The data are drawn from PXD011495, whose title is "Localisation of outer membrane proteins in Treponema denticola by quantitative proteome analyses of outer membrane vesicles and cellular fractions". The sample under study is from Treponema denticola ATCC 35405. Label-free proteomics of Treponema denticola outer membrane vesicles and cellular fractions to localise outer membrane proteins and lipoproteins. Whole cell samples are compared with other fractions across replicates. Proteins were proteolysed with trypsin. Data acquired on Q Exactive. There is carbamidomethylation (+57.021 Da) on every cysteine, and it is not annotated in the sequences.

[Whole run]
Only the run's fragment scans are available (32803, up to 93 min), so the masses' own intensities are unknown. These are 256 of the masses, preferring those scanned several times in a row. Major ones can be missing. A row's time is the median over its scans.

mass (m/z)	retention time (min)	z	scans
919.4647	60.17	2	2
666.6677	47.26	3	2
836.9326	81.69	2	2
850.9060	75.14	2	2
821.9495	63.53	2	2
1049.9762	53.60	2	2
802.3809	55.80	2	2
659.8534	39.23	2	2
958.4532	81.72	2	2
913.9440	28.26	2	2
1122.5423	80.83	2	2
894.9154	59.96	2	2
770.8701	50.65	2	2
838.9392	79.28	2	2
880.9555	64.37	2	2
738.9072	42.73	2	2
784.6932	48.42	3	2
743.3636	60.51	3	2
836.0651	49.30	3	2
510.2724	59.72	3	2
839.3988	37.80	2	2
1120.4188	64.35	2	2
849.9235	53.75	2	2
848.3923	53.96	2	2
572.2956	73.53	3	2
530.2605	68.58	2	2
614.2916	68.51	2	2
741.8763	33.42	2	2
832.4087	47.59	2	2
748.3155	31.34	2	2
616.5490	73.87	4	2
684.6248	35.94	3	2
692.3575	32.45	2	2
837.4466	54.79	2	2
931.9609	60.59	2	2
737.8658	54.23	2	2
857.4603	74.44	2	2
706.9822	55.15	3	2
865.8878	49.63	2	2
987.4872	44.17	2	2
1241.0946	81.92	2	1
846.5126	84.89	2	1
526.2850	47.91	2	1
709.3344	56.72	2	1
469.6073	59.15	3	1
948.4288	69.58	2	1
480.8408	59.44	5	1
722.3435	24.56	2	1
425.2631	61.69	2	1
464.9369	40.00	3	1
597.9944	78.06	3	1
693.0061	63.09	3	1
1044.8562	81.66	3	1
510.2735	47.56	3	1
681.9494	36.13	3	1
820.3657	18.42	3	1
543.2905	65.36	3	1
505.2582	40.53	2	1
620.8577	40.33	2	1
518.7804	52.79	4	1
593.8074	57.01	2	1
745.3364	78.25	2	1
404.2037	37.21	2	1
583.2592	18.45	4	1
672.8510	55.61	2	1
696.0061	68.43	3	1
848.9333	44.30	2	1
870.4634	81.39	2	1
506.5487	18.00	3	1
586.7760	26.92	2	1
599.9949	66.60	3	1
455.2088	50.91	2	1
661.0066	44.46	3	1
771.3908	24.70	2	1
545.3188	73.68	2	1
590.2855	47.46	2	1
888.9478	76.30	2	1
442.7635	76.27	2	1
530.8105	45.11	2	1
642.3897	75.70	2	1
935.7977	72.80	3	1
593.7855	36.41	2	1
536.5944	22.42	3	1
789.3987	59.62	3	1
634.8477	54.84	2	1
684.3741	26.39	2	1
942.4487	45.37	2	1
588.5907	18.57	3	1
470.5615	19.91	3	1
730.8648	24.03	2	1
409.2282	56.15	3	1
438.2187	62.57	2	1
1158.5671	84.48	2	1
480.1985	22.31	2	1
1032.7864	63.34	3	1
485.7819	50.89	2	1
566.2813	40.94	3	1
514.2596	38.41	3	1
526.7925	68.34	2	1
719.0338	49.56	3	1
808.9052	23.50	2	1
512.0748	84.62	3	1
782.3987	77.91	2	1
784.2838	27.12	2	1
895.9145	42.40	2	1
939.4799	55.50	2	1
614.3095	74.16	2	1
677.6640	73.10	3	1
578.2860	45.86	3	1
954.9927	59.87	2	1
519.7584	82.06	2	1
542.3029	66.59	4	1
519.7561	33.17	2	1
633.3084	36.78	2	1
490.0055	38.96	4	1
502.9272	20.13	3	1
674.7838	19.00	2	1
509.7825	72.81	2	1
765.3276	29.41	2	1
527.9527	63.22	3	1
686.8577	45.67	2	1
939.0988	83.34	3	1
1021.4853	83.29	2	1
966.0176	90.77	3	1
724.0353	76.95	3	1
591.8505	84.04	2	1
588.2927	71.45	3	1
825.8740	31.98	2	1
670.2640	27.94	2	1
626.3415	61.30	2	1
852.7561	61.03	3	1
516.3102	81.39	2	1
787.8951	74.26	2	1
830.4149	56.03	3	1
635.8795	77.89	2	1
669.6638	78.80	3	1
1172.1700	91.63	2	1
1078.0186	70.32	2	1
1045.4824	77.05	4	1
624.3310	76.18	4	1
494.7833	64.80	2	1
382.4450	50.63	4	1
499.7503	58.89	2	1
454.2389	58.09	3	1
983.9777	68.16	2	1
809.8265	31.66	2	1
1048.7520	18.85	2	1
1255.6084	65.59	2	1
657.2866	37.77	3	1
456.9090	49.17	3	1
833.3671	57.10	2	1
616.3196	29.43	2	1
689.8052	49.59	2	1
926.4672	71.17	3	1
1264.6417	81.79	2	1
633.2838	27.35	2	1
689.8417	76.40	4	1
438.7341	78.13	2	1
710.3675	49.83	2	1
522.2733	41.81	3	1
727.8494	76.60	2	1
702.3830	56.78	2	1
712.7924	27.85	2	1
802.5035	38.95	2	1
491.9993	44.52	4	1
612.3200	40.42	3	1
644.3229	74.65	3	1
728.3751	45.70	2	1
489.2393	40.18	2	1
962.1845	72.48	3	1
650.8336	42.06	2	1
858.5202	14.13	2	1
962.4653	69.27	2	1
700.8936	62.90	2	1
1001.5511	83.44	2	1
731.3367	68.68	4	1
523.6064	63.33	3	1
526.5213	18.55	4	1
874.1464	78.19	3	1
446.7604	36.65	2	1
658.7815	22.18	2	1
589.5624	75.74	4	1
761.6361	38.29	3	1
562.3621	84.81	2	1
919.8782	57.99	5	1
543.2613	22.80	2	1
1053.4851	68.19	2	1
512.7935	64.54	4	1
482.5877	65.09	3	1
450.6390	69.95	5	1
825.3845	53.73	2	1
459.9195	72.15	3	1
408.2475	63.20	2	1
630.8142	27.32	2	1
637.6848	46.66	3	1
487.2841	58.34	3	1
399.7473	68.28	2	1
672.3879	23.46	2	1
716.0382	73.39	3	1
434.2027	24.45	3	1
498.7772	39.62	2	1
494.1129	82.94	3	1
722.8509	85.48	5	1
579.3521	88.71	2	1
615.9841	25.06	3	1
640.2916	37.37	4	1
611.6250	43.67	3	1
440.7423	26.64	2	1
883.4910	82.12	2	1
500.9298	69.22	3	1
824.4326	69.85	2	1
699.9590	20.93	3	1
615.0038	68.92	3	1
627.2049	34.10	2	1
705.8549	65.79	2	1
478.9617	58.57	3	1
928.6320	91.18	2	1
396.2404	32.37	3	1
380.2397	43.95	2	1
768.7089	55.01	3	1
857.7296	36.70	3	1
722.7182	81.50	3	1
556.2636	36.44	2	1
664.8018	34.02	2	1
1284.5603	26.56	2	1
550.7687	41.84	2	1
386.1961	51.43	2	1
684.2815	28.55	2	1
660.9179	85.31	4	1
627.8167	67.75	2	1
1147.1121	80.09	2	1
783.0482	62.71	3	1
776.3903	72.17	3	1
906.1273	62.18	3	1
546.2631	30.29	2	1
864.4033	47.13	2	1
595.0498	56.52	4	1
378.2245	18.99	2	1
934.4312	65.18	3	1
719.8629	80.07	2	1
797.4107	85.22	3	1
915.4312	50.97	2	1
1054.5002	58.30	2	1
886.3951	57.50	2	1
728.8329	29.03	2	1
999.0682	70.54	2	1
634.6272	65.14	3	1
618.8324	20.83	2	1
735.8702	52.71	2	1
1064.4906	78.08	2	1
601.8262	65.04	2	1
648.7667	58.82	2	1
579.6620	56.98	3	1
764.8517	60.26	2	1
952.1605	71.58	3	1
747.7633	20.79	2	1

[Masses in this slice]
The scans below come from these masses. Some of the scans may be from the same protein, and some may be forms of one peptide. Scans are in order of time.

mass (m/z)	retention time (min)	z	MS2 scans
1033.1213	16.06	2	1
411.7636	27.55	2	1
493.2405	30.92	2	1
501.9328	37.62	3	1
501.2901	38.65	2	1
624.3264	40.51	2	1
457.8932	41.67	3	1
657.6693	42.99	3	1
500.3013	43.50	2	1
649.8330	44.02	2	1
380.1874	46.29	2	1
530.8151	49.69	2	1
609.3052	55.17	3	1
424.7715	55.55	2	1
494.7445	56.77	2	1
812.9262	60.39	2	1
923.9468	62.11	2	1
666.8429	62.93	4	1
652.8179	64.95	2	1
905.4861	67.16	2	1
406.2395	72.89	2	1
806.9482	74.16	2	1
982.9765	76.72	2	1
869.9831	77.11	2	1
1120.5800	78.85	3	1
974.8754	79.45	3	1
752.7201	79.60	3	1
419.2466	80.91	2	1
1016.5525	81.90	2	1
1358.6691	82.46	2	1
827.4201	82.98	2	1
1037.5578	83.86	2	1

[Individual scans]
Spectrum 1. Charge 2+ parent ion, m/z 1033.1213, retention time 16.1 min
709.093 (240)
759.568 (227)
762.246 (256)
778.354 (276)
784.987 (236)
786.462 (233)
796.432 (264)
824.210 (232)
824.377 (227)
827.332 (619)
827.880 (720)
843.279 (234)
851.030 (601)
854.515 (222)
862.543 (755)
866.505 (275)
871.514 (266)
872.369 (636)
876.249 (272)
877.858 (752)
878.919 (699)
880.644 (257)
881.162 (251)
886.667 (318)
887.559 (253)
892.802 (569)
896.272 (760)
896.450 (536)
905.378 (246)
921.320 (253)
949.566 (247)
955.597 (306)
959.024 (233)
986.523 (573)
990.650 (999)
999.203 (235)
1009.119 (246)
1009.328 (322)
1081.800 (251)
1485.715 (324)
Assigned peaks: none
Sequence: no reliable match

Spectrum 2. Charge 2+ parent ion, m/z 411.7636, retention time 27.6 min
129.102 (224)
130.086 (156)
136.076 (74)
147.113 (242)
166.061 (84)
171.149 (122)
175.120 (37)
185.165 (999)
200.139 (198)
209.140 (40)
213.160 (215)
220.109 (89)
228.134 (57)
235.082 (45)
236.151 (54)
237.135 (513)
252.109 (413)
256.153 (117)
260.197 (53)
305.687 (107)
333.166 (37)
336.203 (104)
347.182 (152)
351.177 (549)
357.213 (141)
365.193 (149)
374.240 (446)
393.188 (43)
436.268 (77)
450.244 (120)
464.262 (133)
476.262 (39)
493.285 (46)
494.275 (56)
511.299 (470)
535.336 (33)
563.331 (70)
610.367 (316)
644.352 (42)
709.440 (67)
Assigned peaks: 147.113 -> y(1) +K; 260.197 -> y(2) +I; 374.240 -> y(3) +N; 511.299 -> y(4) +H; 256.153 -> y(4)^2; 610.367 -> y(5) +V; 305.687 -> y(5)^2; 709.440 -> y(6) +V; 213.160 -> b(2) +LV; 563.331 -> b(5) +VHN; 129.102 -> y(1)-H2O; 130.086 -> y(1)-NH3; 357.213 -> y(3)-NH3; 493.285 -> y(4)-H2O; 494.275 -> y(4)-NH3; 185.165 -> a(2); 535.336 -> a(5); 200.139 -> int. NI-CO; 209.140 -> int. VH-CO; 228.134 -> int. NI; 237.135 -> int. VH; 252.109 -> int. HN; 336.203 -> int. VVH; 351.177 -> int. VHN; 365.193 -> int. HNI; 450.244 -> int. VVHN; 464.262 -> int. VHNI
Sequence: LVVHNIK
Confidence in the match: 99%
Close rivals: none
Source protein: Outer membrane protein beta-barrel domain-containing protein (TDE_2508, Q73JV3)

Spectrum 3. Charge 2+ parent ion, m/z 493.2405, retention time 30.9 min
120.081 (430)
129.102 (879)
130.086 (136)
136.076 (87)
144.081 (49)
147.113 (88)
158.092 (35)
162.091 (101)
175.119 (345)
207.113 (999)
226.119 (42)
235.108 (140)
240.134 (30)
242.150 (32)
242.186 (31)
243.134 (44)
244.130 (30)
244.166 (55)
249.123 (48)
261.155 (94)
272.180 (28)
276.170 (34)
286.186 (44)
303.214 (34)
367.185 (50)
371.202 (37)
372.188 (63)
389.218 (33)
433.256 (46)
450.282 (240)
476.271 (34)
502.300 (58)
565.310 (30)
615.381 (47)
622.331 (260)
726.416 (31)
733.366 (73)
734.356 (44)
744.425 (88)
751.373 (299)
Assigned peaks: 175.119 -> y(1) +R; 303.214 -> y(2) +K; 450.282 -> y(3) +F; 565.310 -> y(4) +D; 622.331 -> y(5) +G; 751.373 -> y(6) +E; 235.108 -> b(2) +SF; 158.092 -> y(1)-NH3; 286.186 -> y(2)-NH3; 433.256 -> y(3)-NH3; 733.366 -> y(6)-H2O; 367.185 -> y(6)-H2O^2; 207.113 -> a(2); 276.170 -> int. FK; 120.081 -> F immonium
Sequence: SFEGDFKR
Confidence in the match: 99%
Close rivals: none
Source protein: Glutamate dehydrogenase (gdhA, Q73P03)

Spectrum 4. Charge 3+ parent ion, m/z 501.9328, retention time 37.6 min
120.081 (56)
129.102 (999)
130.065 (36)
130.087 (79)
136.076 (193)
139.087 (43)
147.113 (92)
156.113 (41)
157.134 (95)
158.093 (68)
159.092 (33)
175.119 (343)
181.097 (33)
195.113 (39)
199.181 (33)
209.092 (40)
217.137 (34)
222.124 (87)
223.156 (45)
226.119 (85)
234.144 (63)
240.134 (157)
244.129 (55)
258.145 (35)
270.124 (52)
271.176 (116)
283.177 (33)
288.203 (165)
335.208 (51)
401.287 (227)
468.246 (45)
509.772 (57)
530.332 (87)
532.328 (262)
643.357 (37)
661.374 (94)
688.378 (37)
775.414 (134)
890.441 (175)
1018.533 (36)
Assigned peaks: 175.119 -> y(1) +R; 288.203 -> y(2) +L; 401.287 -> y(3) +I; 532.328 -> y(4) +M; 661.374 -> y(5) +E; 775.414 -> y(6) +N; 890.441 -> y(7) +D; 1018.533 -> y(8) +K; 509.772 -> y(8)^2; 258.145 -> b(2) +EK; 158.093 -> y(1)-NH3; 271.176 -> y(2)-NH3; 643.357 -> y(5)-H2O; 240.134 -> b(2)-H2O; 468.246 -> b(4)-H2O; 244.129 -> int. DK
Sequence: EKLDKDNEMILR
Confidence in the match: 99%
Close rivals: none
Source protein: Tyrosine--tRNA ligase (tyrS, Q73PD8)

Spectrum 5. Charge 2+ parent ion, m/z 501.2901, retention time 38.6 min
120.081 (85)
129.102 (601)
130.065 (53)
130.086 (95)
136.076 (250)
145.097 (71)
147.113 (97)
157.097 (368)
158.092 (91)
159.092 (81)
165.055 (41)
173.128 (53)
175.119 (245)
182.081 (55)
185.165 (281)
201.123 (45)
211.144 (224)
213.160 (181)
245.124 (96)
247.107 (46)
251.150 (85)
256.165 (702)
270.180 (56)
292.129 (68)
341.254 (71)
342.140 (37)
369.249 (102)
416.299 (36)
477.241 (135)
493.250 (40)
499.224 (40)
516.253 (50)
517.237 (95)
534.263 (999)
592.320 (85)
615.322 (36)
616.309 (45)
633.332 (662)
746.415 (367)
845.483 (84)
Assigned peaks: 175.119 -> y(1) +R; 477.241 -> y(5); 534.263 -> y(6) +G; 633.332 -> y(7) +V; 746.415 -> y(8) +L; 845.483 -> y(9) +V; 157.097 -> b(2) +GV; 256.165 -> b(3) +V; 369.249 -> b(4) +L; 158.092 -> y(1)-NH3; 245.124 -> y(2)-NH3; 516.253 -> y(6)-H2O; 517.237 -> y(6)-NH3; 615.322 -> y(7)-H2O; 616.309 -> y(7)-NH3; 129.102 -> a(2); 341.254 -> a(4); 185.165 -> int. VL-CO; 213.160 -> int. VL; 270.180 -> int. LVG
Sequence: GVVLVGGGTSR
Confidence in the match: 99%
Close rivals: none
Source protein: Tyrosine--tRNA ligase (tyrS, Q73PD8)

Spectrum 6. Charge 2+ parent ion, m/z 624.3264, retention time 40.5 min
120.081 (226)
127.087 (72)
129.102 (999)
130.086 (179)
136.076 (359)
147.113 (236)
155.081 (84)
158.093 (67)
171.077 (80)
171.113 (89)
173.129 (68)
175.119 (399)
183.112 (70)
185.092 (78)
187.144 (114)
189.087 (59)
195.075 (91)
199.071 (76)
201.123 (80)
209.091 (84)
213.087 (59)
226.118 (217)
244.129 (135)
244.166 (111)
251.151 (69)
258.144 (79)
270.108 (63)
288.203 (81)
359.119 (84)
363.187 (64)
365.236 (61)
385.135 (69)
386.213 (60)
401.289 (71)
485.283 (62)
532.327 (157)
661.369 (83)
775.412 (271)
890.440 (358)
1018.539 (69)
Assigned peaks: 175.119 -> y(1) +R; 288.203 -> y(2) +L; 401.289 -> y(3) +I; 532.327 -> y(4) +M; 661.369 -> y(5) +E; 775.412 -> y(6) +N; 890.440 -> y(7) +D; 1018.539 -> y(8) +K; 158.093 -> y(1)-NH3; 201.123 -> a(2); 359.119 -> int. DNE
Sequence: LDKDNEMILR selected as M+1
Confidence in the match: 99%
Close rivals: none
Source protein: Tyrosine--tRNA ligase (tyrS, Q73PD8)

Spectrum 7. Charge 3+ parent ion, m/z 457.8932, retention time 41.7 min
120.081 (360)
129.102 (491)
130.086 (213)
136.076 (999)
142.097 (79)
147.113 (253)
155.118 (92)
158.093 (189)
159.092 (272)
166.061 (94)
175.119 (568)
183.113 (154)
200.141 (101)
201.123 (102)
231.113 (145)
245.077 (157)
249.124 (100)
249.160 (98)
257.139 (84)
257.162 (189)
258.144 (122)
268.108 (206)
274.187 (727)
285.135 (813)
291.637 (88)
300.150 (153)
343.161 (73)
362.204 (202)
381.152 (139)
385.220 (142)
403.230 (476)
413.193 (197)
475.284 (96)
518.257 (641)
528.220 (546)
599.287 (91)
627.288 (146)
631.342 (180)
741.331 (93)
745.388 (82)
Assigned peaks: 175.119 -> y(1) +R; 274.187 -> y(2) +V; 403.230 -> y(3) +E; 518.257 -> y(4) +D; 631.342 -> y(5) +I; 745.388 -> y(6) +N; 285.135 -> b(2) +FH; 413.193 -> b(3) +Q; 528.220 -> b(4) +D; 627.288 -> b(5) +V; 741.331 -> b(6) +N; 158.093 -> y(1)-NH3; 257.162 -> y(2)-NH3; 385.220 -> y(3)-H2O; 257.139 -> a(2); 245.077 -> int. DE; 343.161 -> int. QDV; 381.152 -> int. HQD; 120.081 -> F immonium
Sequence: FHQDVNIDEVR
Confidence in the match: 99%
Close rivals: none
Source protein: Glutamate dehydrogenase (gdhA, Q73P03)

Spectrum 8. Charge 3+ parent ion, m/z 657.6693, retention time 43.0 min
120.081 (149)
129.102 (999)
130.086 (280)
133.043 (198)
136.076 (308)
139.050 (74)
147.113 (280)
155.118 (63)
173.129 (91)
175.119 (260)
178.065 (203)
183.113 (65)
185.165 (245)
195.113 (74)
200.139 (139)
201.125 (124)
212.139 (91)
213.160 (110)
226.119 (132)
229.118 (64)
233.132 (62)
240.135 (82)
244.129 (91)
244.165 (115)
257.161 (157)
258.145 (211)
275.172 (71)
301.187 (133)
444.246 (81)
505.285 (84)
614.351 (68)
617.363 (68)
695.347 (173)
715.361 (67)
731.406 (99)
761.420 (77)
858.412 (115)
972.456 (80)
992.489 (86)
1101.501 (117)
Assigned peaks: 147.113 -> y(1) +K; 275.172 -> y(2) +Q; 617.363 -> y(6); 731.406 -> y(7) +N; 195.113 -> b(3)^2 +KM(+15.99)L; 129.102 -> y(1)-H2O; 130.086 -> y(1)-NH3; 257.161 -> y(2)-H2O; 258.145 -> y(2)-NH3; 212.139 -> b(2)-CH4SO; 136.076 -> Y immonium
Sequence: KM(+15.99)LSYDELDKNAASIQK selected as M+1
Confidence in the match: 90%
Close rivals: none
Source protein: Tyrosine--tRNA ligase (tyrS, Q73PD8)

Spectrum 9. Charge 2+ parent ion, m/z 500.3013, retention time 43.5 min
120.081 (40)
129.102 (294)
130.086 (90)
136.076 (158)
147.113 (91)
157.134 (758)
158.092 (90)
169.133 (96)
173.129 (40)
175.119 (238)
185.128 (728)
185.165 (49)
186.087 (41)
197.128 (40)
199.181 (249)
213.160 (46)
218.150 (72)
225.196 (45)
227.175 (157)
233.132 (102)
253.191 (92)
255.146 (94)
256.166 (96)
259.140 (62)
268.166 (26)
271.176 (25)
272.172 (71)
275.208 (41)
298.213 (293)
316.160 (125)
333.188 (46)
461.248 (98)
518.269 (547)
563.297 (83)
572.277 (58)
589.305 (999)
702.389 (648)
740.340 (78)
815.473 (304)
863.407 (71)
Assigned peaks: 175.119 -> y(1) +R; 333.188 -> y(3) +GT; 461.248 -> y(5) +GA; 518.269 -> y(6) +G; 589.305 -> y(7) +A; 702.389 -> y(8) +L; 815.473 -> y(9) +I; 185.128 -> b(2) +AI; 298.213 -> b(3) +I; 158.092 -> y(1)-NH3; 259.140 -> y(2)-NH3; 316.160 -> y(3)-NH3; 572.277 -> y(7)-NH3; 157.134 -> a(2); 186.087 -> int. AGG; 199.181 -> int. II-CO; 227.175 -> int. II
Sequence: AIILAGGAGTR
Confidence in the match: 99%
Close rivals: none
Source protein: Glucose-1-phosphate thymidylyltransferase (rfbA, Q73MR7)

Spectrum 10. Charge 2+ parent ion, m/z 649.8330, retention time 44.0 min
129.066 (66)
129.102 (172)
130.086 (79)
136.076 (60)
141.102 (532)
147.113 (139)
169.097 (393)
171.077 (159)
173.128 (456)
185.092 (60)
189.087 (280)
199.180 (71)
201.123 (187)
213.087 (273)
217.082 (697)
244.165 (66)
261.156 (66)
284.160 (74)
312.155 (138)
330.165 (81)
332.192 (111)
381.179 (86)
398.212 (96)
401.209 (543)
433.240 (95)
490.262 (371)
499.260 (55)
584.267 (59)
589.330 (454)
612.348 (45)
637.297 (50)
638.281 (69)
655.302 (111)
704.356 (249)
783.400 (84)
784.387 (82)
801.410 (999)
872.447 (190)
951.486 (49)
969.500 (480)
Assigned peaks: 147.113 -> y(1) +K; 332.192 -> y(3) +NA; 433.240 -> y(4) +T; 490.262 -> y(5) +G; 589.330 -> y(6) +V; 704.356 -> y(7) +D; 801.410 -> y(8) +P; 401.209 -> y(8)^2; 872.447 -> y(9) +A; 969.500 -> y(10) +P; 217.082 -> b(2) +TD; 330.165 -> b(3) +I; 129.102 -> y(1)-H2O; 130.086 -> y(1)-NH3; 201.123 -> y(2)-NH3; 783.400 -> y(8)-H2O; 784.387 -> y(8)-NH3; 951.486 -> y(10)-H2O; 312.155 -> b(3)-H2O; 189.087 -> a(2); 141.102 -> int. PA-CO; 169.097 -> int. PA; 185.092 -> int. PD-CO; 213.087 -> int. PD; 381.179 -> int. PAPD; 584.267 -> int. PDVGTN
Sequence: TDIPAPDVGTNAK
Confidence in the match: 99%
Close rivals: none
Source protein: Glutamate dehydrogenase (gdhA, Q73P03)

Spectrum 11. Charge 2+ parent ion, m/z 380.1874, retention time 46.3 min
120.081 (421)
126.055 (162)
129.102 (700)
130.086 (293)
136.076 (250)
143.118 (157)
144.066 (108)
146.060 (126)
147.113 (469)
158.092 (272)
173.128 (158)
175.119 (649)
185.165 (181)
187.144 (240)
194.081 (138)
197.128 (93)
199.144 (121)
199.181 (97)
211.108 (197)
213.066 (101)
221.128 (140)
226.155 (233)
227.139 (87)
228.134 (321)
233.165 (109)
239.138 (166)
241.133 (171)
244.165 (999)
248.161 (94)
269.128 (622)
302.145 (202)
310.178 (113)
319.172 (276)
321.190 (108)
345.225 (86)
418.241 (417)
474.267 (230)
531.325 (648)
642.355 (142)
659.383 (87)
Assigned peaks: none
Sequence: no peptide assigned

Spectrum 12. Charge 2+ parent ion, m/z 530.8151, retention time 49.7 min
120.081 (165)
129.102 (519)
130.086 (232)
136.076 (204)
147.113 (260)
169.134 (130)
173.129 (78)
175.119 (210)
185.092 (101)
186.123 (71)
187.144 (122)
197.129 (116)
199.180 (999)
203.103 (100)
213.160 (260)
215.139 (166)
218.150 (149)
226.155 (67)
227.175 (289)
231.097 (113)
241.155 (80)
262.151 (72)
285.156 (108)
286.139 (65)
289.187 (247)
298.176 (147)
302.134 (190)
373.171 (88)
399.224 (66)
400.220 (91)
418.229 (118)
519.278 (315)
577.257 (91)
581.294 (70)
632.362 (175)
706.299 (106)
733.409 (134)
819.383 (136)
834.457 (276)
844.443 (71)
Assigned peaks: 147.113 -> y(1) +K; 218.150 -> y(2) +A; 289.187 -> y(3) +A; 418.229 -> y(4) +E; 519.278 -> y(5) +T; 632.362 -> y(6) +I; 733.409 -> y(7) +T; 834.457 -> y(8) +T; 227.175 -> b(2) +LL; 129.102 -> y(1)-H2O; 130.086 -> y(1)-NH3; 400.220 -> y(4)-H2O; 199.180 -> a(2); 185.092 -> int. TT-H2O; 187.144 -> int. LT-CO; 197.129 -> int. LT-H2O; 203.103 -> int. TT; 215.139 -> int. LT; 231.097 -> int. TE; 302.134 -> int. TEA; 373.171 -> int. TEAA
Sequence: LLTTITEAAK
Confidence in the match: 99%
Close rivals: none
Source protein: Glutamate dehydrogenase (gdhA, Q73P03)

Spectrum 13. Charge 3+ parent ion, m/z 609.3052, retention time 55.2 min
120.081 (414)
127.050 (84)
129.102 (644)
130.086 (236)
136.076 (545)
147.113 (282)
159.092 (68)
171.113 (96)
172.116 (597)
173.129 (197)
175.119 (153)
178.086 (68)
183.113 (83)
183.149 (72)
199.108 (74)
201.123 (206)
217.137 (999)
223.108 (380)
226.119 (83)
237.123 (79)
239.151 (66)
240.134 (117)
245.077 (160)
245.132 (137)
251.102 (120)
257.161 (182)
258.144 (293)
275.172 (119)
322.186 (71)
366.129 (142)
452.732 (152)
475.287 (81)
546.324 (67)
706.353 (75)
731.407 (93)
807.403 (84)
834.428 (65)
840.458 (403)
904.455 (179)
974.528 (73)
Assigned peaks: 147.113 -> y(1) +K; 275.172 -> y(2) +Q; 475.287 -> y(4) +SI; 546.324 -> y(5) +A; 731.407 -> y(7) +NA; 974.528 -> y(9) +DK; 245.132 -> b(2) +ML; 129.102 -> y(1)-H2O; 130.086 -> y(1)-NH3; 257.161 -> y(2)-H2O; 258.144 -> y(2)-NH3; 217.137 -> a(2); 366.129 -> int. SYD; 136.076 -> Y immonium
Sequence: MLSYDELDKNAASIQK
Confidence in the match: 90%
Close rivals: none
Source protein: Tyrosine--tRNA ligase (tyrS, Q73PD8)

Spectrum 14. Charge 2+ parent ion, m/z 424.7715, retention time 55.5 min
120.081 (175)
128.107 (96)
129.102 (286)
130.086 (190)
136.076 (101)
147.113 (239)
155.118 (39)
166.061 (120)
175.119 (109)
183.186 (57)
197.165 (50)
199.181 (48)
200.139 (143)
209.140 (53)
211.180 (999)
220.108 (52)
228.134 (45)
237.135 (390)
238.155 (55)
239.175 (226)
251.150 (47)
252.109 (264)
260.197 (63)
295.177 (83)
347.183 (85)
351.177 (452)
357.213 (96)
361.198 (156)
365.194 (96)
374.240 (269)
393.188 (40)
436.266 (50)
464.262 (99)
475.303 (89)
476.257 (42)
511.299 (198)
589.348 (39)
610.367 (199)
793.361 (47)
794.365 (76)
Compared with scan 2, the neutral mass is about 26.02 Da heavier. Recurring here: scan 2's y(1), y(2), y(3), y(4) and y(5). Shifted by that mass: scan 2's b(2) to 239.175, b(5) to 589.348.
Assigned peaks: 147.113 -> y(1) +K; 260.197 -> y(2) +I; 374.240 -> y(3) +N; 511.299 -> y(4) +H; 610.367 -> y(5) +V; 239.175 -> b(2) +(+26.02)-LV; 475.303 -> b(4) +VH; 238.155 -> b(4)^2; 589.348 -> b(5) +N; 295.177 -> b(5)^2; 129.102 -> y(1)-H2O; 130.086 -> y(1)-NH3; 357.213 -> y(3)-NH3; 211.180 -> a(2); 200.139 -> int. NI-CO; 209.140 -> int. VH-CO; 228.134 -> int. NI; 237.135 -> int. VH; 252.109 -> int. HN; 351.177 -> int. VHN; 365.194 -> int. HNI; 464.262 -> int. VHNI
Sequence: (+26.02)-LVVHNIK
Confidence in the match: 85%
Close rivals: another sequence or form, 15%
Source protein: Outer membrane protein beta-barrel domain-containing protein (TDE_2508, Q73JV3)

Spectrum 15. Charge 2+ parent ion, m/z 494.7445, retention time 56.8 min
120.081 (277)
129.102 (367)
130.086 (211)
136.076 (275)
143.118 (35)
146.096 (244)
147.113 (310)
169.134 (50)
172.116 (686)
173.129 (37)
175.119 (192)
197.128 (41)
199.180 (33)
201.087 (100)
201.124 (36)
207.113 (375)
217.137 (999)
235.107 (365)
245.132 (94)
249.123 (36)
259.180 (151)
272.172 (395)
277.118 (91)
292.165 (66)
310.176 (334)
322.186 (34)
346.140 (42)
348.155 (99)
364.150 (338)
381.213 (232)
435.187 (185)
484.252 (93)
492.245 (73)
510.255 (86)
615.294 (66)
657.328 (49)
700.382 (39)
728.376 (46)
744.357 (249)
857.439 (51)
Assigned peaks: 147.113 -> y(1) +K; 310.176 -> y(2) +Y; 381.213 -> y(3) +A; 510.255 -> y(4) +E; 657.328 -> y(5) +F; 744.357 -> y(6) +S; 857.439 -> y(7) +L; 245.132 -> b(2) +ML; 129.102 -> y(1)-H2O; 130.086 -> y(1)-NH3; 292.165 -> y(2)-H2O; 492.245 -> y(4)-H2O; 217.137 -> a(2); 173.129 -> int. LS-CO; 201.087 -> int. EA; 201.124 -> int. LS; 207.113 -> int. SF-CO; 235.107 -> int. SF; 249.123 -> int. FE-CO; 277.118 -> int. FE; 346.140 -> int. SFE-H2O; 348.155 -> int. FEA; 364.150 -> int. SFE; 435.187 -> int. SFEA; 120.081 -> F immonium; 136.076 -> Y immonium
Sequence: MLSFEAYK
Confidence in the match: 99%
Close rivals: none
Source protein: Tyrosine--tRNA ligase (tyrS, Q73PD8)

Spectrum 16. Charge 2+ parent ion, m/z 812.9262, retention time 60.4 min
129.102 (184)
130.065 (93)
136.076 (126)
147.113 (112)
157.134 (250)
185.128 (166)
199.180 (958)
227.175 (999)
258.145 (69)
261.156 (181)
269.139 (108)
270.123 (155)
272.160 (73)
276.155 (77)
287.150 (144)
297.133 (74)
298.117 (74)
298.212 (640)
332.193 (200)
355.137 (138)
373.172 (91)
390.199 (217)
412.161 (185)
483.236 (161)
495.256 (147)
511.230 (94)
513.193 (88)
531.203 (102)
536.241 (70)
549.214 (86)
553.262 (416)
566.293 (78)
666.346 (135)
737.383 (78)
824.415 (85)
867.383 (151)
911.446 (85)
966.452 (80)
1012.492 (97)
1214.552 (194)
Assigned peaks: 147.113 -> y(1) +K; 276.155 -> y(2) +E; 390.199 -> y(3) +N; 553.262 -> y(4) +Y; 666.346 -> y(5) +I; 737.383 -> y(6) +A; 824.415 -> y(7) +S; 911.446 -> y(8) +S; 1012.492 -> y(9) +T; 1214.552 -> y(11) +SD; 227.175 -> b(2) +II; 298.212 -> b(3) +A; 129.102 -> y(1)-H2O; 258.145 -> y(2)-H2O; 373.172 -> y(3)-NH3; 199.180 -> a(2); 157.134 -> int. IA-CO; 185.128 -> int. IA; 272.160 -> int. AIS; 136.076 -> Y immonium
Sequence: IIAISDTSSAIYNEK
Confidence in the match: 99%
Close rivals: none
Source protein: Glutamate dehydrogenase (gdhA, Q73P03)
Probable second peptide in the scan: QWGGVMVGDEAYAGGK, 2+, precursor 812.87. Ions: 261.156 -> y(3); 332.193 -> y(4); 495.256 -> y(5); 566.293 -> y(6); 867.383 -> y(9); 966.452 -> y(10)

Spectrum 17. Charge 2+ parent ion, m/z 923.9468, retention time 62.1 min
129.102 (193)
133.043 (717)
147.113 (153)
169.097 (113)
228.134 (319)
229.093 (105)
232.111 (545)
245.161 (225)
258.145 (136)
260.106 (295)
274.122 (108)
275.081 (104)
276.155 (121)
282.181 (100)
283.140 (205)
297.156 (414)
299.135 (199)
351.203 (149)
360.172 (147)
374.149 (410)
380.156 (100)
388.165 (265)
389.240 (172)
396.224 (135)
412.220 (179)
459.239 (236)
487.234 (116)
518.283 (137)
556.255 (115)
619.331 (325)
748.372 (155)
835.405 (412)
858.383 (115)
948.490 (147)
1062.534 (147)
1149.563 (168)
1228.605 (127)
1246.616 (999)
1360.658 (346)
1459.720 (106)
Assigned peaks: 147.113 -> y(1) +K; 276.155 -> y(2) +E; 389.240 -> y(3) +L; 518.283 -> y(4) +E; 619.331 -> y(5) +T; 748.372 -> y(6) +E; 835.405 -> y(7) +S; 948.490 -> y(8) +L; 1062.534 -> y(9) +N; 1149.563 -> y(10) +S; 1246.616 -> y(11) +P; 1360.658 -> y(12) +N; 1459.720 -> y(13) +V; 228.134 -> b(3) +GGI; 388.165 -> b(4) +C; 487.234 -> b(5) +V; 129.102 -> y(1)-H2O; 258.145 -> y(2)-H2O; 1228.605 -> y(11)-H2O; 360.172 -> a(4); 459.239 -> a(5); 232.111 -> int. CV-CO; 260.106 -> int. CV; 274.122 -> int. IC; 299.135 -> int. NPS; 374.149 -> int. CVN; 412.220 -> int. PSNL; 133.043 -> C(cam) immonium
Sequence: GGICVNPSNLSETELEK
Confidence in the match: 99%
Close rivals: none
Source protein: Glutamate dehydrogenase (gdhA, Q73P03)

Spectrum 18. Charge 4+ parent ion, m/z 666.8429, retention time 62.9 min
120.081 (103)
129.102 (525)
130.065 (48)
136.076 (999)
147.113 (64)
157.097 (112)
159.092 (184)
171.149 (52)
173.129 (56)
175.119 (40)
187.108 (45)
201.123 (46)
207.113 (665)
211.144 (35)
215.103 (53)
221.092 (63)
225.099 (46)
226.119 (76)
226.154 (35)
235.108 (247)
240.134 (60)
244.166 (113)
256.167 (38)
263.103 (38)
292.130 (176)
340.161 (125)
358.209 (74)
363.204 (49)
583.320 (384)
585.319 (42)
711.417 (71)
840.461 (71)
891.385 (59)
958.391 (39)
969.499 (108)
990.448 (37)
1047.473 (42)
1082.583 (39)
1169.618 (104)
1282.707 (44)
Assigned peaks: 147.113 -> y(1) +K; 244.166 -> y(2) +P; 358.209 -> y(3) +N; 583.320 -> y(5) +PQ; 711.417 -> y(6) +K; 840.461 -> y(7) +E; 969.499 -> y(8) +E; 1082.583 -> y(9) +I; 1169.618 -> y(10) +S; 1282.707 -> y(11) +L; 235.108 -> b(2) +AY; 292.130 -> b(3) +G; 129.102 -> y(1)-H2O; 226.154 -> y(2)-H2O; 207.113 -> a(2); 157.097 -> int. GV; 173.129 -> int. LS-CO; 187.108 -> int. VD-CO; 201.123 -> int. LS; 215.103 -> int. VD; 221.092 -> int. YG; 226.119 -> int. PQ; 256.167 -> int. GVV; 263.103 -> int. DF; 340.161 -> int. PQN; 120.081 -> F immonium; 136.076 -> Y immonium
Sequence: AYGVVDFDDKGNVLSIEEKPQNPK selected as M+2
Confidence in the match: 98%
Close rivals: none
Source protein: Glucose-1-phosphate thymidylyltransferase (rfbA, Q73MR7)

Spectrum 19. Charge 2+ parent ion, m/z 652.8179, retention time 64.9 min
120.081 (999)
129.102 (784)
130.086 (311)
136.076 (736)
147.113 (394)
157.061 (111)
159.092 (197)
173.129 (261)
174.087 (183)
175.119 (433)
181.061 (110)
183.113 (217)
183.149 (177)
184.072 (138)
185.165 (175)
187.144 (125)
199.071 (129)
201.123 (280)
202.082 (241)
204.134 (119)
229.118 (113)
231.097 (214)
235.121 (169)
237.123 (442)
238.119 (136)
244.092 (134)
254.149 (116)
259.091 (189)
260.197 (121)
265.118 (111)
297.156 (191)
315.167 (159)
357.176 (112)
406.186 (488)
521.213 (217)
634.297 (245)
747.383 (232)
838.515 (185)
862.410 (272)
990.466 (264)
Assigned peaks: 175.119 -> y(1) +R; 406.186 -> y(3) +AC; 521.213 -> y(4) +D; 634.297 -> y(5) +I; 747.383 -> y(6) +I; 862.410 -> y(7) +D; 990.466 -> y(8) +Q; 202.082 -> b(2) +NS; 315.167 -> b(3) +I; 184.072 -> b(2)-H2O; 297.156 -> b(3)-H2O; 174.087 -> a(2); 357.176 -> int. IQD
Sequence: NSIQDIIDACR
Confidence in the match: 99%
Close rivals: none
Source protein: PIN domain protein (TDE_0671, Q73PX4)

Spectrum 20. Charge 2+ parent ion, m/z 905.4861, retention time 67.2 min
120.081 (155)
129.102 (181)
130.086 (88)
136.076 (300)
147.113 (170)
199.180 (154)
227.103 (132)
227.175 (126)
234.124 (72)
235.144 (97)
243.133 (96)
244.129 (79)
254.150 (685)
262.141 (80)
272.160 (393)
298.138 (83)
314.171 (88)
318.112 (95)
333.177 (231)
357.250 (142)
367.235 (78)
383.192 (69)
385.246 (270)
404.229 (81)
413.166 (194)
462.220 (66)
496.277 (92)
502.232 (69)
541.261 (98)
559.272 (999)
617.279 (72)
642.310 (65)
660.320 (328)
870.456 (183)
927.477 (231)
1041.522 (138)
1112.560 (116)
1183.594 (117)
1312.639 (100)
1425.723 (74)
Assigned peaks: 147.113 -> y(1) +K; 262.141 -> y(2) +D; 333.177 -> y(3) +A; 462.220 -> y(4) +E; 559.272 -> y(5) +P; 660.320 -> y(6) +T; 870.456 -> y(8) +PI; 927.477 -> y(9) +G; 1041.522 -> y(10) +N; 1112.560 -> y(11) +A; 1183.594 -> y(12) +A; 1312.639 -> y(13) +E; 1425.723 -> y(14) +I; 272.160 -> b(3) +ASI; 385.246 -> b(4) +I; 129.102 -> y(1)-H2O; 130.086 -> y(1)-NH3; 244.129 -> y(2)-H2O; 541.261 -> y(5)-H2O; 642.310 -> y(6)-H2O; 254.150 -> b(3)-H2O; 367.235 -> b(4)-H2O; 357.250 -> a(4); 199.180 -> int. II-CO; 227.103 -> int. PE; 227.175 -> int. II; 243.133 -> int. IE; 298.138 -> int. PEA; 314.171 -> int. IEA; 413.166 -> int. PEAD
Sequence: ASIIIEAANGPITPEADK
Confidence in the match: 99%
Close rivals: none
Source protein: Glutamate dehydrogenase (gdhA, Q73P03)

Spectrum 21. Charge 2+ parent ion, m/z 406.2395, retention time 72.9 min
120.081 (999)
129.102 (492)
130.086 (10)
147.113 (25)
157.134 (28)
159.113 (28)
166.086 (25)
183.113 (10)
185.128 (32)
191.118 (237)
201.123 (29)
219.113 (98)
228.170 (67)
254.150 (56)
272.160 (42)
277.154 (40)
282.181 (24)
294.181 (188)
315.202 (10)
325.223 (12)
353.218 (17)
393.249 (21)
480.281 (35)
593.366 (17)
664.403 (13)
Assigned peaks: 166.086 -> y(1) +F; 294.181 -> y(2) +K; 393.249 -> y(3) +V; 480.281 -> y(4) +S; 593.366 -> y(5) +L; 664.403 -> y(6) +A; 219.113 -> b(2) +FA; 277.154 -> y(2)-NH3; 191.118 -> a(2); 157.134 -> int. AL-CO; 183.113 -> int. LS-H2O; 185.128 -> int. AL; 201.123 -> int. LS; 228.170 -> int. VK; 254.150 -> int. ALS-H2O; 272.160 -> int. ALS; 315.202 -> int. SVK; 120.081 -> F immonium
Sequence: FALSVKF
Confidence in the match: 99%
Close rivals: none
Source protein: Outer membrane protein beta-barrel domain-containing protein (TDE_2508, Q73JV3)

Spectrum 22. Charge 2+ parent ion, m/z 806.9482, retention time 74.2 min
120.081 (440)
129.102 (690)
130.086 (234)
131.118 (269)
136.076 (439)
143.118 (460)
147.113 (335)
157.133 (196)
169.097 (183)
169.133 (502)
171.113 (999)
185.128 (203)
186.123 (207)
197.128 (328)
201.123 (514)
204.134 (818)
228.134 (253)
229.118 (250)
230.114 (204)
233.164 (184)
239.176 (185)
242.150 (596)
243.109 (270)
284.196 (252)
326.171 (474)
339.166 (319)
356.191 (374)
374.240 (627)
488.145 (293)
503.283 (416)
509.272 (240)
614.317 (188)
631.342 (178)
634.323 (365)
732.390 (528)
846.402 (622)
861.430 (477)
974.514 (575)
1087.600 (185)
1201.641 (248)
Assigned peaks: 147.113 -> y(1) +K; 204.134 -> y(2) +G; 374.240 -> y(4) +GI; 503.283 -> y(5) +E; 631.342 -> y(6) +Q; 732.390 -> y(7) +T; 861.430 -> y(8) +E; 974.514 -> y(9) +L; 1087.600 -> y(10) +L; 1201.641 -> y(11) +N; 171.113 -> b(2) +VA; 284.196 -> b(3) +L; 129.102 -> y(1)-H2O; 130.086 -> y(1)-NH3; 186.123 -> y(2)-H2O; 614.317 -> y(6)-NH3; 509.272 -> b(5)-NH3; 143.118 -> a(2); 157.133 -> int. AL-CO; 185.128 -> int. AL; 228.134 -> int. NL; 230.114 -> int. TQ; 242.150 -> int. LQ; 243.109 -> int. QN; 356.191 -> int. LQN
Sequence: VALQNLLETQEGIGK
Confidence in the match: 99%
Close rivals: none
Source protein: Type-4 uracil-DNA glycosylase (TDE_2491, Q73JU4)

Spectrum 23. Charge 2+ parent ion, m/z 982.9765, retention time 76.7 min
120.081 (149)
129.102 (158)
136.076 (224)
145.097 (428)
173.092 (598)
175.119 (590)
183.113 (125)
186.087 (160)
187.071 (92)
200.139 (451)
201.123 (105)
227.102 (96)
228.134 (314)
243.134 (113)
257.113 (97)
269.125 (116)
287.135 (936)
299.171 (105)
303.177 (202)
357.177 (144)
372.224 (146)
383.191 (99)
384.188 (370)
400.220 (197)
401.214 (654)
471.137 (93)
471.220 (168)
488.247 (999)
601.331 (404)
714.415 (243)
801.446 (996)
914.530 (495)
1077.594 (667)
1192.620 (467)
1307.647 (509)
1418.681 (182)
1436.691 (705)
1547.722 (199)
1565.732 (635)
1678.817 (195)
Assigned peaks: 175.119 -> y(1) +R; 401.214 -> y(3) +PE; 488.247 -> y(4) +S; 601.331 -> y(5) +L; 714.415 -> y(6) +L; 801.446 -> y(7) +S; 914.530 -> y(8) +I; 1077.594 -> y(9) +Y; 1192.620 -> y(10) +D; 1307.647 -> y(11) +D; 1436.691 -> y(12) +E; 1565.732 -> y(13) +E; 1678.817 -> y(14) +L; 173.092 -> b(2) +TA; 287.135 -> b(3) +N; 400.220 -> b(4) +L; 384.188 -> y(3)-NH3; 471.220 -> y(4)-NH3; 1418.681 -> y(12)-H2O; 269.125 -> b(3)-H2O; 383.191 -> b(4)-NH3; 1547.722 -> b(14)-NH3; 145.097 -> a(2); 372.224 -> a(4); 183.113 -> int. IS-H2O; 186.087 -> int. AN; 200.139 -> int. NL-CO; 201.123 -> int. IS; 227.102 -> int. PE; 228.134 -> int. NL; 243.134 -> int. LE; 299.171 -> int. ANL; 357.177 -> int. NLE; 136.076 -> Y immonium
Sequence: TANLEEDDYISLLSPER
Confidence in the match: 99%
Close rivals: none
Source protein: Glutamate dehydrogenase (gdhA, Q73P03)

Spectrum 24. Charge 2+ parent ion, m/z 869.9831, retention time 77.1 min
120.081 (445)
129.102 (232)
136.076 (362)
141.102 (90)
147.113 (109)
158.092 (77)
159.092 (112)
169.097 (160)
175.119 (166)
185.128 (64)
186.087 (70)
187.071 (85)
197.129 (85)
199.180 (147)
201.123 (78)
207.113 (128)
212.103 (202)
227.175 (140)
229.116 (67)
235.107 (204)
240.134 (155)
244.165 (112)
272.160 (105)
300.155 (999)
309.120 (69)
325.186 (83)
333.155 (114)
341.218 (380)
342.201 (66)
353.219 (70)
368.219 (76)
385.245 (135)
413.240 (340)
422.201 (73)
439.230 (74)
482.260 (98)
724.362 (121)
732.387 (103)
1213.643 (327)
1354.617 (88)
Assigned peaks: 147.113 -> y(1) +K; 732.387 -> y(6); 1213.643 -> y(11); 187.071 -> b(2) +AD; 300.155 -> b(3) +I; 413.240 -> b(4) +L; 129.102 -> y(1)-H2O; 272.160 -> a(3); 385.245 -> a(4); 240.134 -> int. PAA; 342.201 -> int. DIL; 353.219 -> int. IPAA; 482.260 -> int. PAALE
Sequence: ADILIPAALENQITEK
Confidence in the match: 90%
Close rivals: none
Source protein: Glutamate dehydrogenase (gdhA, Q73P03)

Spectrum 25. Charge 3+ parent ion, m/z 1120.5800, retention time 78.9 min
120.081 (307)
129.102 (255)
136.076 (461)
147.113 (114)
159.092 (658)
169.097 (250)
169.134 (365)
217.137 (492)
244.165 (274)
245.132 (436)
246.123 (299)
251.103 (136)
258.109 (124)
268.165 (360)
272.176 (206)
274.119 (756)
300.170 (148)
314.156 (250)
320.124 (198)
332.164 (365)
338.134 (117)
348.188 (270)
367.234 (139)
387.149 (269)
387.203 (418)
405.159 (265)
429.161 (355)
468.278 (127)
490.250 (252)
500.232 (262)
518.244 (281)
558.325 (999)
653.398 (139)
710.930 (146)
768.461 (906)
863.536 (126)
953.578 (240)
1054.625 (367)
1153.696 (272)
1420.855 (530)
Assigned peaks: 147.113 -> y(1) +K; 348.188 -> y(4) +GGS; 558.325 -> y(6) +PL; 768.461 -> y(8) +PL; 953.578 -> y(10) +GK; 1054.625 -> y(11) +T; 1153.696 -> y(12) +V; 1420.855 -> y(15) +PAV; 710.930 -> y(15)^2; 245.132 -> b(2) +IM; 332.164 -> b(3) +S; 518.244 -> b(4) +W; 129.102 -> y(1)-H2O; 653.398 -> y(7)-H2O; 314.156 -> b(3)-H2O; 500.232 -> b(4)-H2O; 217.137 -> a(2); 490.250 -> a(4); 169.097 -> int. PA; 246.123 -> int. SW-CO; 251.103 -> int. SY; 258.109 -> int. AGE; 268.165 -> int. PAV; 272.176 -> int. WI-CO; 274.119 -> int. SW; 300.170 -> int. WI; 320.124 -> int. SYS-H2O; 338.134 -> int. SYS; 367.234 -> int. PAVV; 387.149 -> int. MSW-H2O; 387.203 -> int. SWI; 405.159 -> int. MSW; 120.081 -> F immonium; 136.076 -> Y immonium; 159.092 -> W immonium
Sequence: IMSWIVDSYSSYAGEFTPAVVTGKPLPLGGSK selected as M+2
Confidence in the match: 90%
Close rivals: none
Source protein: Glutamate dehydrogenase (gdhA, Q73P03)

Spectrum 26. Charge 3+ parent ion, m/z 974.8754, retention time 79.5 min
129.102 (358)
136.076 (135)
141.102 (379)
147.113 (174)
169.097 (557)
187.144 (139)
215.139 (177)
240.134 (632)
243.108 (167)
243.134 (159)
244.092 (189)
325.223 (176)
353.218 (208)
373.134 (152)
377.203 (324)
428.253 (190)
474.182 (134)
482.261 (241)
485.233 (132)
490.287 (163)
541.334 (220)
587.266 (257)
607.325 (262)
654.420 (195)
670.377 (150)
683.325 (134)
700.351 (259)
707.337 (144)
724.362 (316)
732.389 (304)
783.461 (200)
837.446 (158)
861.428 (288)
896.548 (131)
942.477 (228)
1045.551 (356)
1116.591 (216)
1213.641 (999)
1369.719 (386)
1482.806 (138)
Assigned peaks: 147.113 -> y(1) +K; 377.203 -> y(3) +TE; 490.287 -> y(4) +I; 732.389 -> y(6) +NQ; 861.428 -> y(7) +E; 1045.551 -> y(9) +AL; 1116.591 -> y(10) +A; 1213.641 -> y(11) +P; 607.325 -> y(11)^2; 215.139 -> b(2) +IT; 587.266 -> b(5) +NEE; 700.351 -> b(6) +L; 942.477 -> b(8) +LE; 1369.719 -> b(12); 1482.806 -> b(13) +I; 129.102 -> y(1)-H2O; 683.325 -> b(6)-NH3; 187.144 -> a(2); 141.102 -> int. PA-CO; 169.097 -> int. PA; 240.134 -> int. PAA; 243.108 -> int. NQ; 243.134 -> int. EL; 244.092 -> int. NE; 353.218 -> int. IPAA; 373.134 -> int. NEE; 428.253 -> int. LKAD; 474.182 -> int. TNEE; 482.261 -> int. PAALE; 485.233 -> int. LENQ
Sequence: ITNEELLELKADILIPAALENQITEK selected as M+1
Confidence in the match: 99%
Close rivals: none
Source protein: Glutamate dehydrogenase (gdhA, Q73P03)

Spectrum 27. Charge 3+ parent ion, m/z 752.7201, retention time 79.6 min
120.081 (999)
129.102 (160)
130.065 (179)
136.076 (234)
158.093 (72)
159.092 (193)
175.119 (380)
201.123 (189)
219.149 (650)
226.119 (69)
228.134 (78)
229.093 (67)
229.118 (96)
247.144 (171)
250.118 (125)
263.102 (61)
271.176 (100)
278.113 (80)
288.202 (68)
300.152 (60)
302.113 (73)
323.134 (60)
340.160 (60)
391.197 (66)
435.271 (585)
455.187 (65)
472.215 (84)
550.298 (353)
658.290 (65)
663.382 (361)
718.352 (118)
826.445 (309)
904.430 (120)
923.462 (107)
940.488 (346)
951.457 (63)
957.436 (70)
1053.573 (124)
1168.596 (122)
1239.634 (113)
Assigned peaks: 175.119 -> y(1) +R; 288.202 -> y(2) +L; 435.271 -> y(3) +F; 550.298 -> y(4) +D; 663.382 -> y(5) +I; 826.445 -> y(6) +Y; 940.488 -> y(7) +N; 1053.573 -> y(8) +L; 1168.596 -> y(9) +D; 1239.634 -> y(10) +A; 247.144 -> b(2) +FV; 718.352 -> b(6); 904.430 -> b(7) +W; 158.093 -> y(1)-NH3; 271.176 -> y(2)-NH3; 923.462 -> y(7)-NH3; 219.149 -> a(2); 201.123 -> int. DL-CO; 228.134 -> int. LN; 229.093 -> int. NN; 229.118 -> int. DL; 250.118 -> int. NY-CO; 263.102 -> int. DF; 278.113 -> int. NY; 300.152 -> int. LAD; 302.113 -> int. DW; 391.197 -> int. LNY; 472.215 -> int. NNKD; 120.081 -> F immonium; 136.076 -> Y immonium; 159.092 -> W immonium
Sequence: FVNNKDWLADLNYIDFLR
Confidence in the match: 99%
Close rivals: none
Source protein: Tyrosine--tRNA ligase (tyrS, Q73PD8)

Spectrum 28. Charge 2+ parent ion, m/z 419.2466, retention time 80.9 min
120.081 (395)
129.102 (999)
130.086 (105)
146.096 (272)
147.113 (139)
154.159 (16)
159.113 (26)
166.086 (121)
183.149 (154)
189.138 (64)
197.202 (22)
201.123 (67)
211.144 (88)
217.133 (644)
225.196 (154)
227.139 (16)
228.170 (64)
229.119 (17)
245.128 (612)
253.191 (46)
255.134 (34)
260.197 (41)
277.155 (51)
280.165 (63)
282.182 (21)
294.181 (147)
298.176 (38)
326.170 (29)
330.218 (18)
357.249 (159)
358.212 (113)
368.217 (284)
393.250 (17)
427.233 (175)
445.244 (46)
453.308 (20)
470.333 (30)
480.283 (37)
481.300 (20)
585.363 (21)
Relative to scan 21, this peptide measures about 26.01 Da heavier. Recurring here: that scan's y(1), y(2), y(3) and y(4). Moved by the same mass: that scan's b(2) to 245.128.
Assigned peaks: 166.086 -> y(1) +F; 294.181 -> y(2) +K; 393.250 -> y(3) +V; 480.283 -> y(4) +S; 245.128 -> b(2) +(+26.02)-FA; 358.212 -> b(3) +L; 445.244 -> b(4) +S; 277.155 -> y(2)-NH3; 427.233 -> b(4)-H2O; 146.096 -> a(1); 217.133 -> a(2); 330.218 -> a(3); 201.123 -> int. LS; 228.170 -> int. VK; 120.081 -> F immonium
Sequence: (+26.02)-FALSVKF
Confidence in the match: 90%
Close rivals: none
Source protein: Outer membrane protein beta-barrel domain-containing protein (TDE_2508, Q73JV3)

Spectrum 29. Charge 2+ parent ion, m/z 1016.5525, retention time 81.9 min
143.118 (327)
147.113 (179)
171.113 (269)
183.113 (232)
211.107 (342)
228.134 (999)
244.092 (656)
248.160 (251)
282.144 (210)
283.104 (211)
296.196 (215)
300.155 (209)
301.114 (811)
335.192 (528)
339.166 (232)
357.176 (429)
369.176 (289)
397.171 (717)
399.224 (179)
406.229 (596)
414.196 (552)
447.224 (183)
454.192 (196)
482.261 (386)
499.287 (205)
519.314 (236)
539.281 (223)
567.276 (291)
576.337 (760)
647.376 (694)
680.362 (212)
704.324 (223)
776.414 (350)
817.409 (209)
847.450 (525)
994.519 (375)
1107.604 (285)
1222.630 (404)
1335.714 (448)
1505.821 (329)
Assigned peaks: 147.113 -> y(1) +K; 248.160 -> y(2) +T; 335.192 -> y(3) +S; 406.229 -> y(4) +A; 519.314 -> y(5) +L; 576.337 -> y(6) +G; 647.376 -> y(7) +A; 776.414 -> y(8) +E; 847.450 -> y(9) +A; 994.519 -> y(10) +F; 1107.604 -> y(11) +L; 1222.630 -> y(12) +D; 1335.714 -> y(13) +I; 1505.821 -> y(15) +GI; 228.134 -> b(2) +LN; 357.176 -> b(3) +E; 414.196 -> b(4) +G; 211.107 -> b(2)-NH3; 339.166 -> b(3)-H2O; 397.171 -> b(4)-NH3; 567.276 -> b(6)-NH3; 680.362 -> b(7)-NH3; 143.118 -> int. GI-CO; 171.113 -> int. GI; 244.092 -> int. NE; 282.144 -> int. EGI-H2O; 283.104 -> int. NEG-H2O; 300.155 -> int. EGI; 301.114 -> int. NEG; 399.224 -> int. GIID; 447.224 -> int. DLFA
Sequence: LNEGIGIIDLFAEAGLASTK
Confidence in the match: 99%
Close rivals: none
Source protein: Tyrosine--tRNA ligase (tyrS, Q73PD8)

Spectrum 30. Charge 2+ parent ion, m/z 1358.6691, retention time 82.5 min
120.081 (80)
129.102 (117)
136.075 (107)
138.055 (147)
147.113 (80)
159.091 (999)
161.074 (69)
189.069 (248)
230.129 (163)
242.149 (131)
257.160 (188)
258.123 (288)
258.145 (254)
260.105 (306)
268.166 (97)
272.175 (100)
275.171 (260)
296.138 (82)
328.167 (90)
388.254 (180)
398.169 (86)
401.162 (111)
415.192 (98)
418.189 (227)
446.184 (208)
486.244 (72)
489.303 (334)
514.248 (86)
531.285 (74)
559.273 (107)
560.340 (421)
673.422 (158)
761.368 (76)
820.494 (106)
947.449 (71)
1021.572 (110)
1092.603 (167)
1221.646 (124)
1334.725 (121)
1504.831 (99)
Assigned peaks: 147.113 -> y(1) +K; 275.171 -> y(2) +Q; 388.254 -> y(3) +I; 489.303 -> y(4) +T; 560.340 -> y(5) +A; 673.422 -> y(6) +I; 820.494 -> y(7) +F; 1021.572 -> y(9) +SN; 1092.603 -> y(10) +A; 1221.646 -> y(11) +E; 1334.725 -> y(12) +L; 1504.831 -> y(14) +GL; 189.069 -> b(2) +GM; 260.105 -> b(3) +A; 446.184 -> b(4) +W; 559.273 -> b(5) +L; 129.102 -> y(1)-H2O; 257.160 -> y(2)-H2O; 258.145 -> y(2)-NH3; 161.074 -> a(2); 418.189 -> a(4); 230.129 -> int. AW-CO; 242.149 -> int. IQ; 258.123 -> int. AW; 120.081 -> F immonium; 136.075 -> Y immonium; 159.091 -> W immonium
Sequence: GMAWLDTGTYDGLLEASNFIATIQK selected as M+1
Confidence in the match: 99%
Close rivals: none
Source protein: Glucose-1-phosphate thymidylyltransferase (rfbA, Q73MR7)

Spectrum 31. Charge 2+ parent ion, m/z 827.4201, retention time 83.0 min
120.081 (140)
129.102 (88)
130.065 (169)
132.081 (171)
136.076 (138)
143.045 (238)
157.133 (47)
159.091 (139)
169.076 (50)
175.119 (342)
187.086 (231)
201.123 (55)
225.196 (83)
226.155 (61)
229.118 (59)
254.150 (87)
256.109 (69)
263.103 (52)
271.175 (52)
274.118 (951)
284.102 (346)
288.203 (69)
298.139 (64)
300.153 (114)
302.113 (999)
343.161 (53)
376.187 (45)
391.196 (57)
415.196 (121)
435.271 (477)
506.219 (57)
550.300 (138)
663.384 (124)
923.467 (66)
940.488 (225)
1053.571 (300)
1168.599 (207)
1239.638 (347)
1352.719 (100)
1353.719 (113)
Compared with scan 27, this peptide measures about 602.31 Da lighter. The peaks in common include that scan's y(2), y(3), y(4), y(5), y(7), y(8), y(9) and y(10). Moved by the same mass: that scan's b(7) to 302.113 (b(2) here).
Assigned peaks: 175.119 -> y(1) +R; 288.203 -> y(2) +L; 435.271 -> y(3) +F; 550.300 -> y(4) +D; 663.384 -> y(5) +I; 940.488 -> y(7) +NY; 1053.571 -> y(8) +L; 1168.599 -> y(9) +D; 1239.638 -> y(10) +A; 1352.719 -> y(11) +L; 302.113 -> b(2) +DW; 415.196 -> b(3) +L; 271.175 -> y(2)-NH3; 923.467 -> y(7)-NH3; 284.102 -> b(2)-H2O; 274.118 -> a(2); 201.123 -> int. DL-CO; 229.118 -> int. DL; 263.103 -> int. DF; 300.153 -> int. LAD; 343.161 -> int. DLN; 376.187 -> int. IDF; 391.196 -> int. LNY; 120.081 -> F immonium; 136.076 -> Y immonium; 159.091 -> W immonium; 1353.719 -> y(11) M+1
Sequence: DWLADLNYIDFLR
Confidence in the match: 99%
Close rivals: none
Source protein: Tyrosine--tRNA ligase (tyrS, Q73PD8)

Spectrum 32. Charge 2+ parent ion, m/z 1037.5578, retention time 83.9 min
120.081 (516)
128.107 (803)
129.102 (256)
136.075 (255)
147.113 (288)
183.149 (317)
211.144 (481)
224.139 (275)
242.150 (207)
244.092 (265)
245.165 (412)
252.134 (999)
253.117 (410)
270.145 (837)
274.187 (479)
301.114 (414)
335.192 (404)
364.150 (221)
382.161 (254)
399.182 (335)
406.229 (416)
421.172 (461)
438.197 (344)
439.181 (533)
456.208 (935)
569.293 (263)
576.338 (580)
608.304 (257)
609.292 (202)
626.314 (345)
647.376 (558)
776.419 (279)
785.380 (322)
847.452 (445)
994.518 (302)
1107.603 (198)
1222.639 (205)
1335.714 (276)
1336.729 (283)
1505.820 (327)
Assigned peaks: none
Sequence: unassigned

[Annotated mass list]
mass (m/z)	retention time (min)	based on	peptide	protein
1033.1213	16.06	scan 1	unassigned	-
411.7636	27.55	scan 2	LVVHNIK	Outer membrane protein beta-barrel domain-containing protein (Q73JV3)
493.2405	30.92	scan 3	SFEGDFKR	gdhA
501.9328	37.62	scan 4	EKLDKDNEMILR	tyrS
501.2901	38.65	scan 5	GVVLVGGGTSR	tyrS
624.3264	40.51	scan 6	LDKDNEMILR selected as M+1	tyrS
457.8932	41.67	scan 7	FHQDVNIDEVR	gdhA
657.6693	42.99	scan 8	KM(+15.99)LSYDELDKNAASIQK selected as M+1	tyrS
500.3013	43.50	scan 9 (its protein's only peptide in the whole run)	AIILAGGAGTR	rfbA (rests on one peptide)
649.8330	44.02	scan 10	TDIPAPDVGTNAK	gdhA
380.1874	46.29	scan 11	unassigned	-
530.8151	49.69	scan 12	LLTTITEAAK	gdhA
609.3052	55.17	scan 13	MLSYDELDKNAASIQK	tyrS
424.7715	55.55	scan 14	(+26.02)-LVVHNIK	Outer membrane protein beta-barrel domain-containing protein (Q73JV3)
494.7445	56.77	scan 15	MLSFEAYK	tyrS
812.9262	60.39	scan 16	IIAISDTSSAIYNEK	gdhA
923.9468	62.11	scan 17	GGICVNPSNLSETELEK	gdhA
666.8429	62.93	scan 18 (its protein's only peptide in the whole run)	AYGVVDFDDKGNVLSIEEKPQNPK selected as M+2	rfbA (rests on one peptide)
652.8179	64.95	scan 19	NSIQDIIDACR	PIN domain protein (Q73PX4)
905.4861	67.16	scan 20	ASIIIEAANGPITPEADK	gdhA
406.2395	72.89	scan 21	FALSVKF	Outer membrane protein beta-barrel domain-containing protein (Q73JV3)
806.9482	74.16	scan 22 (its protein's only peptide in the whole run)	VALQNLLETQEGIGK	Type-4 uracil-DNA glycosylase (Q73JU4) (rests on one peptide)
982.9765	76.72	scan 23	TANLEEDDYISLLSPER	gdhA
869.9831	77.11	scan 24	ADILIPAALENQITEK	gdhA
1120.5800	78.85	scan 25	IMSWIVDSYSSYAGEFTPAVVTGKPLPLGGSK selected as M+2	gdhA
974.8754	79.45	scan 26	ITNEELLELKADILIPAALENQITEK selected as M+1	gdhA
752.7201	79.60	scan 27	FVNNKDWLADLNYIDFLR	tyrS
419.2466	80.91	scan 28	(+26.02)-FALSVKF	Outer membrane protein beta-barrel domain-containing protein (Q73JV3)
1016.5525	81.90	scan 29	LNEGIGIIDLFAEAGLASTK	tyrS
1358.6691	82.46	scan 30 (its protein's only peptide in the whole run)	GMAWLDTGTYDGLLEASNFIATIQK selected as M+1	rfbA (rests on one peptide)
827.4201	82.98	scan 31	DWLADLNYIDFLR	tyrS
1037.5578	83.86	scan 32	unassigned	-

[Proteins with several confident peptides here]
- Scans 2, 14, 21 and 28: 2 peptides of Outer membrane protein beta-barrel domain-containing protein (TDE_2508, Q73JV3). These scans cover residues 442-455 of its 455 residues.
- Scans 3, 7, 10, 12, 16, 17, 20, 23, 24, 25 and 26: 11 peptides of Glutamate dehydrogenase (gdhA, Q73P03). These scans cover residues 8-34, 72-82, 104-120, 137-181, 234-248, 267-300 and 307-324 of its 413 residues.
- Scans 4, 5, 6, 8, 13, 15, 27, 29 and 31: 9 peptides of Tyrosine--tRNA ligase (tyrS, Q73PD8). These scans cover residues 66-76, 88-104, 119-136, 147-154, 335-354 and 383-394 of its 406 residues.
- Scans 9, 18 and 30: 3 peptides of Glucose-1-phosphate thymidylyltransferase (rfbA, Q73MR7). These scans cover residues 3-13, 145-168 and 221-245 of its 291 residues.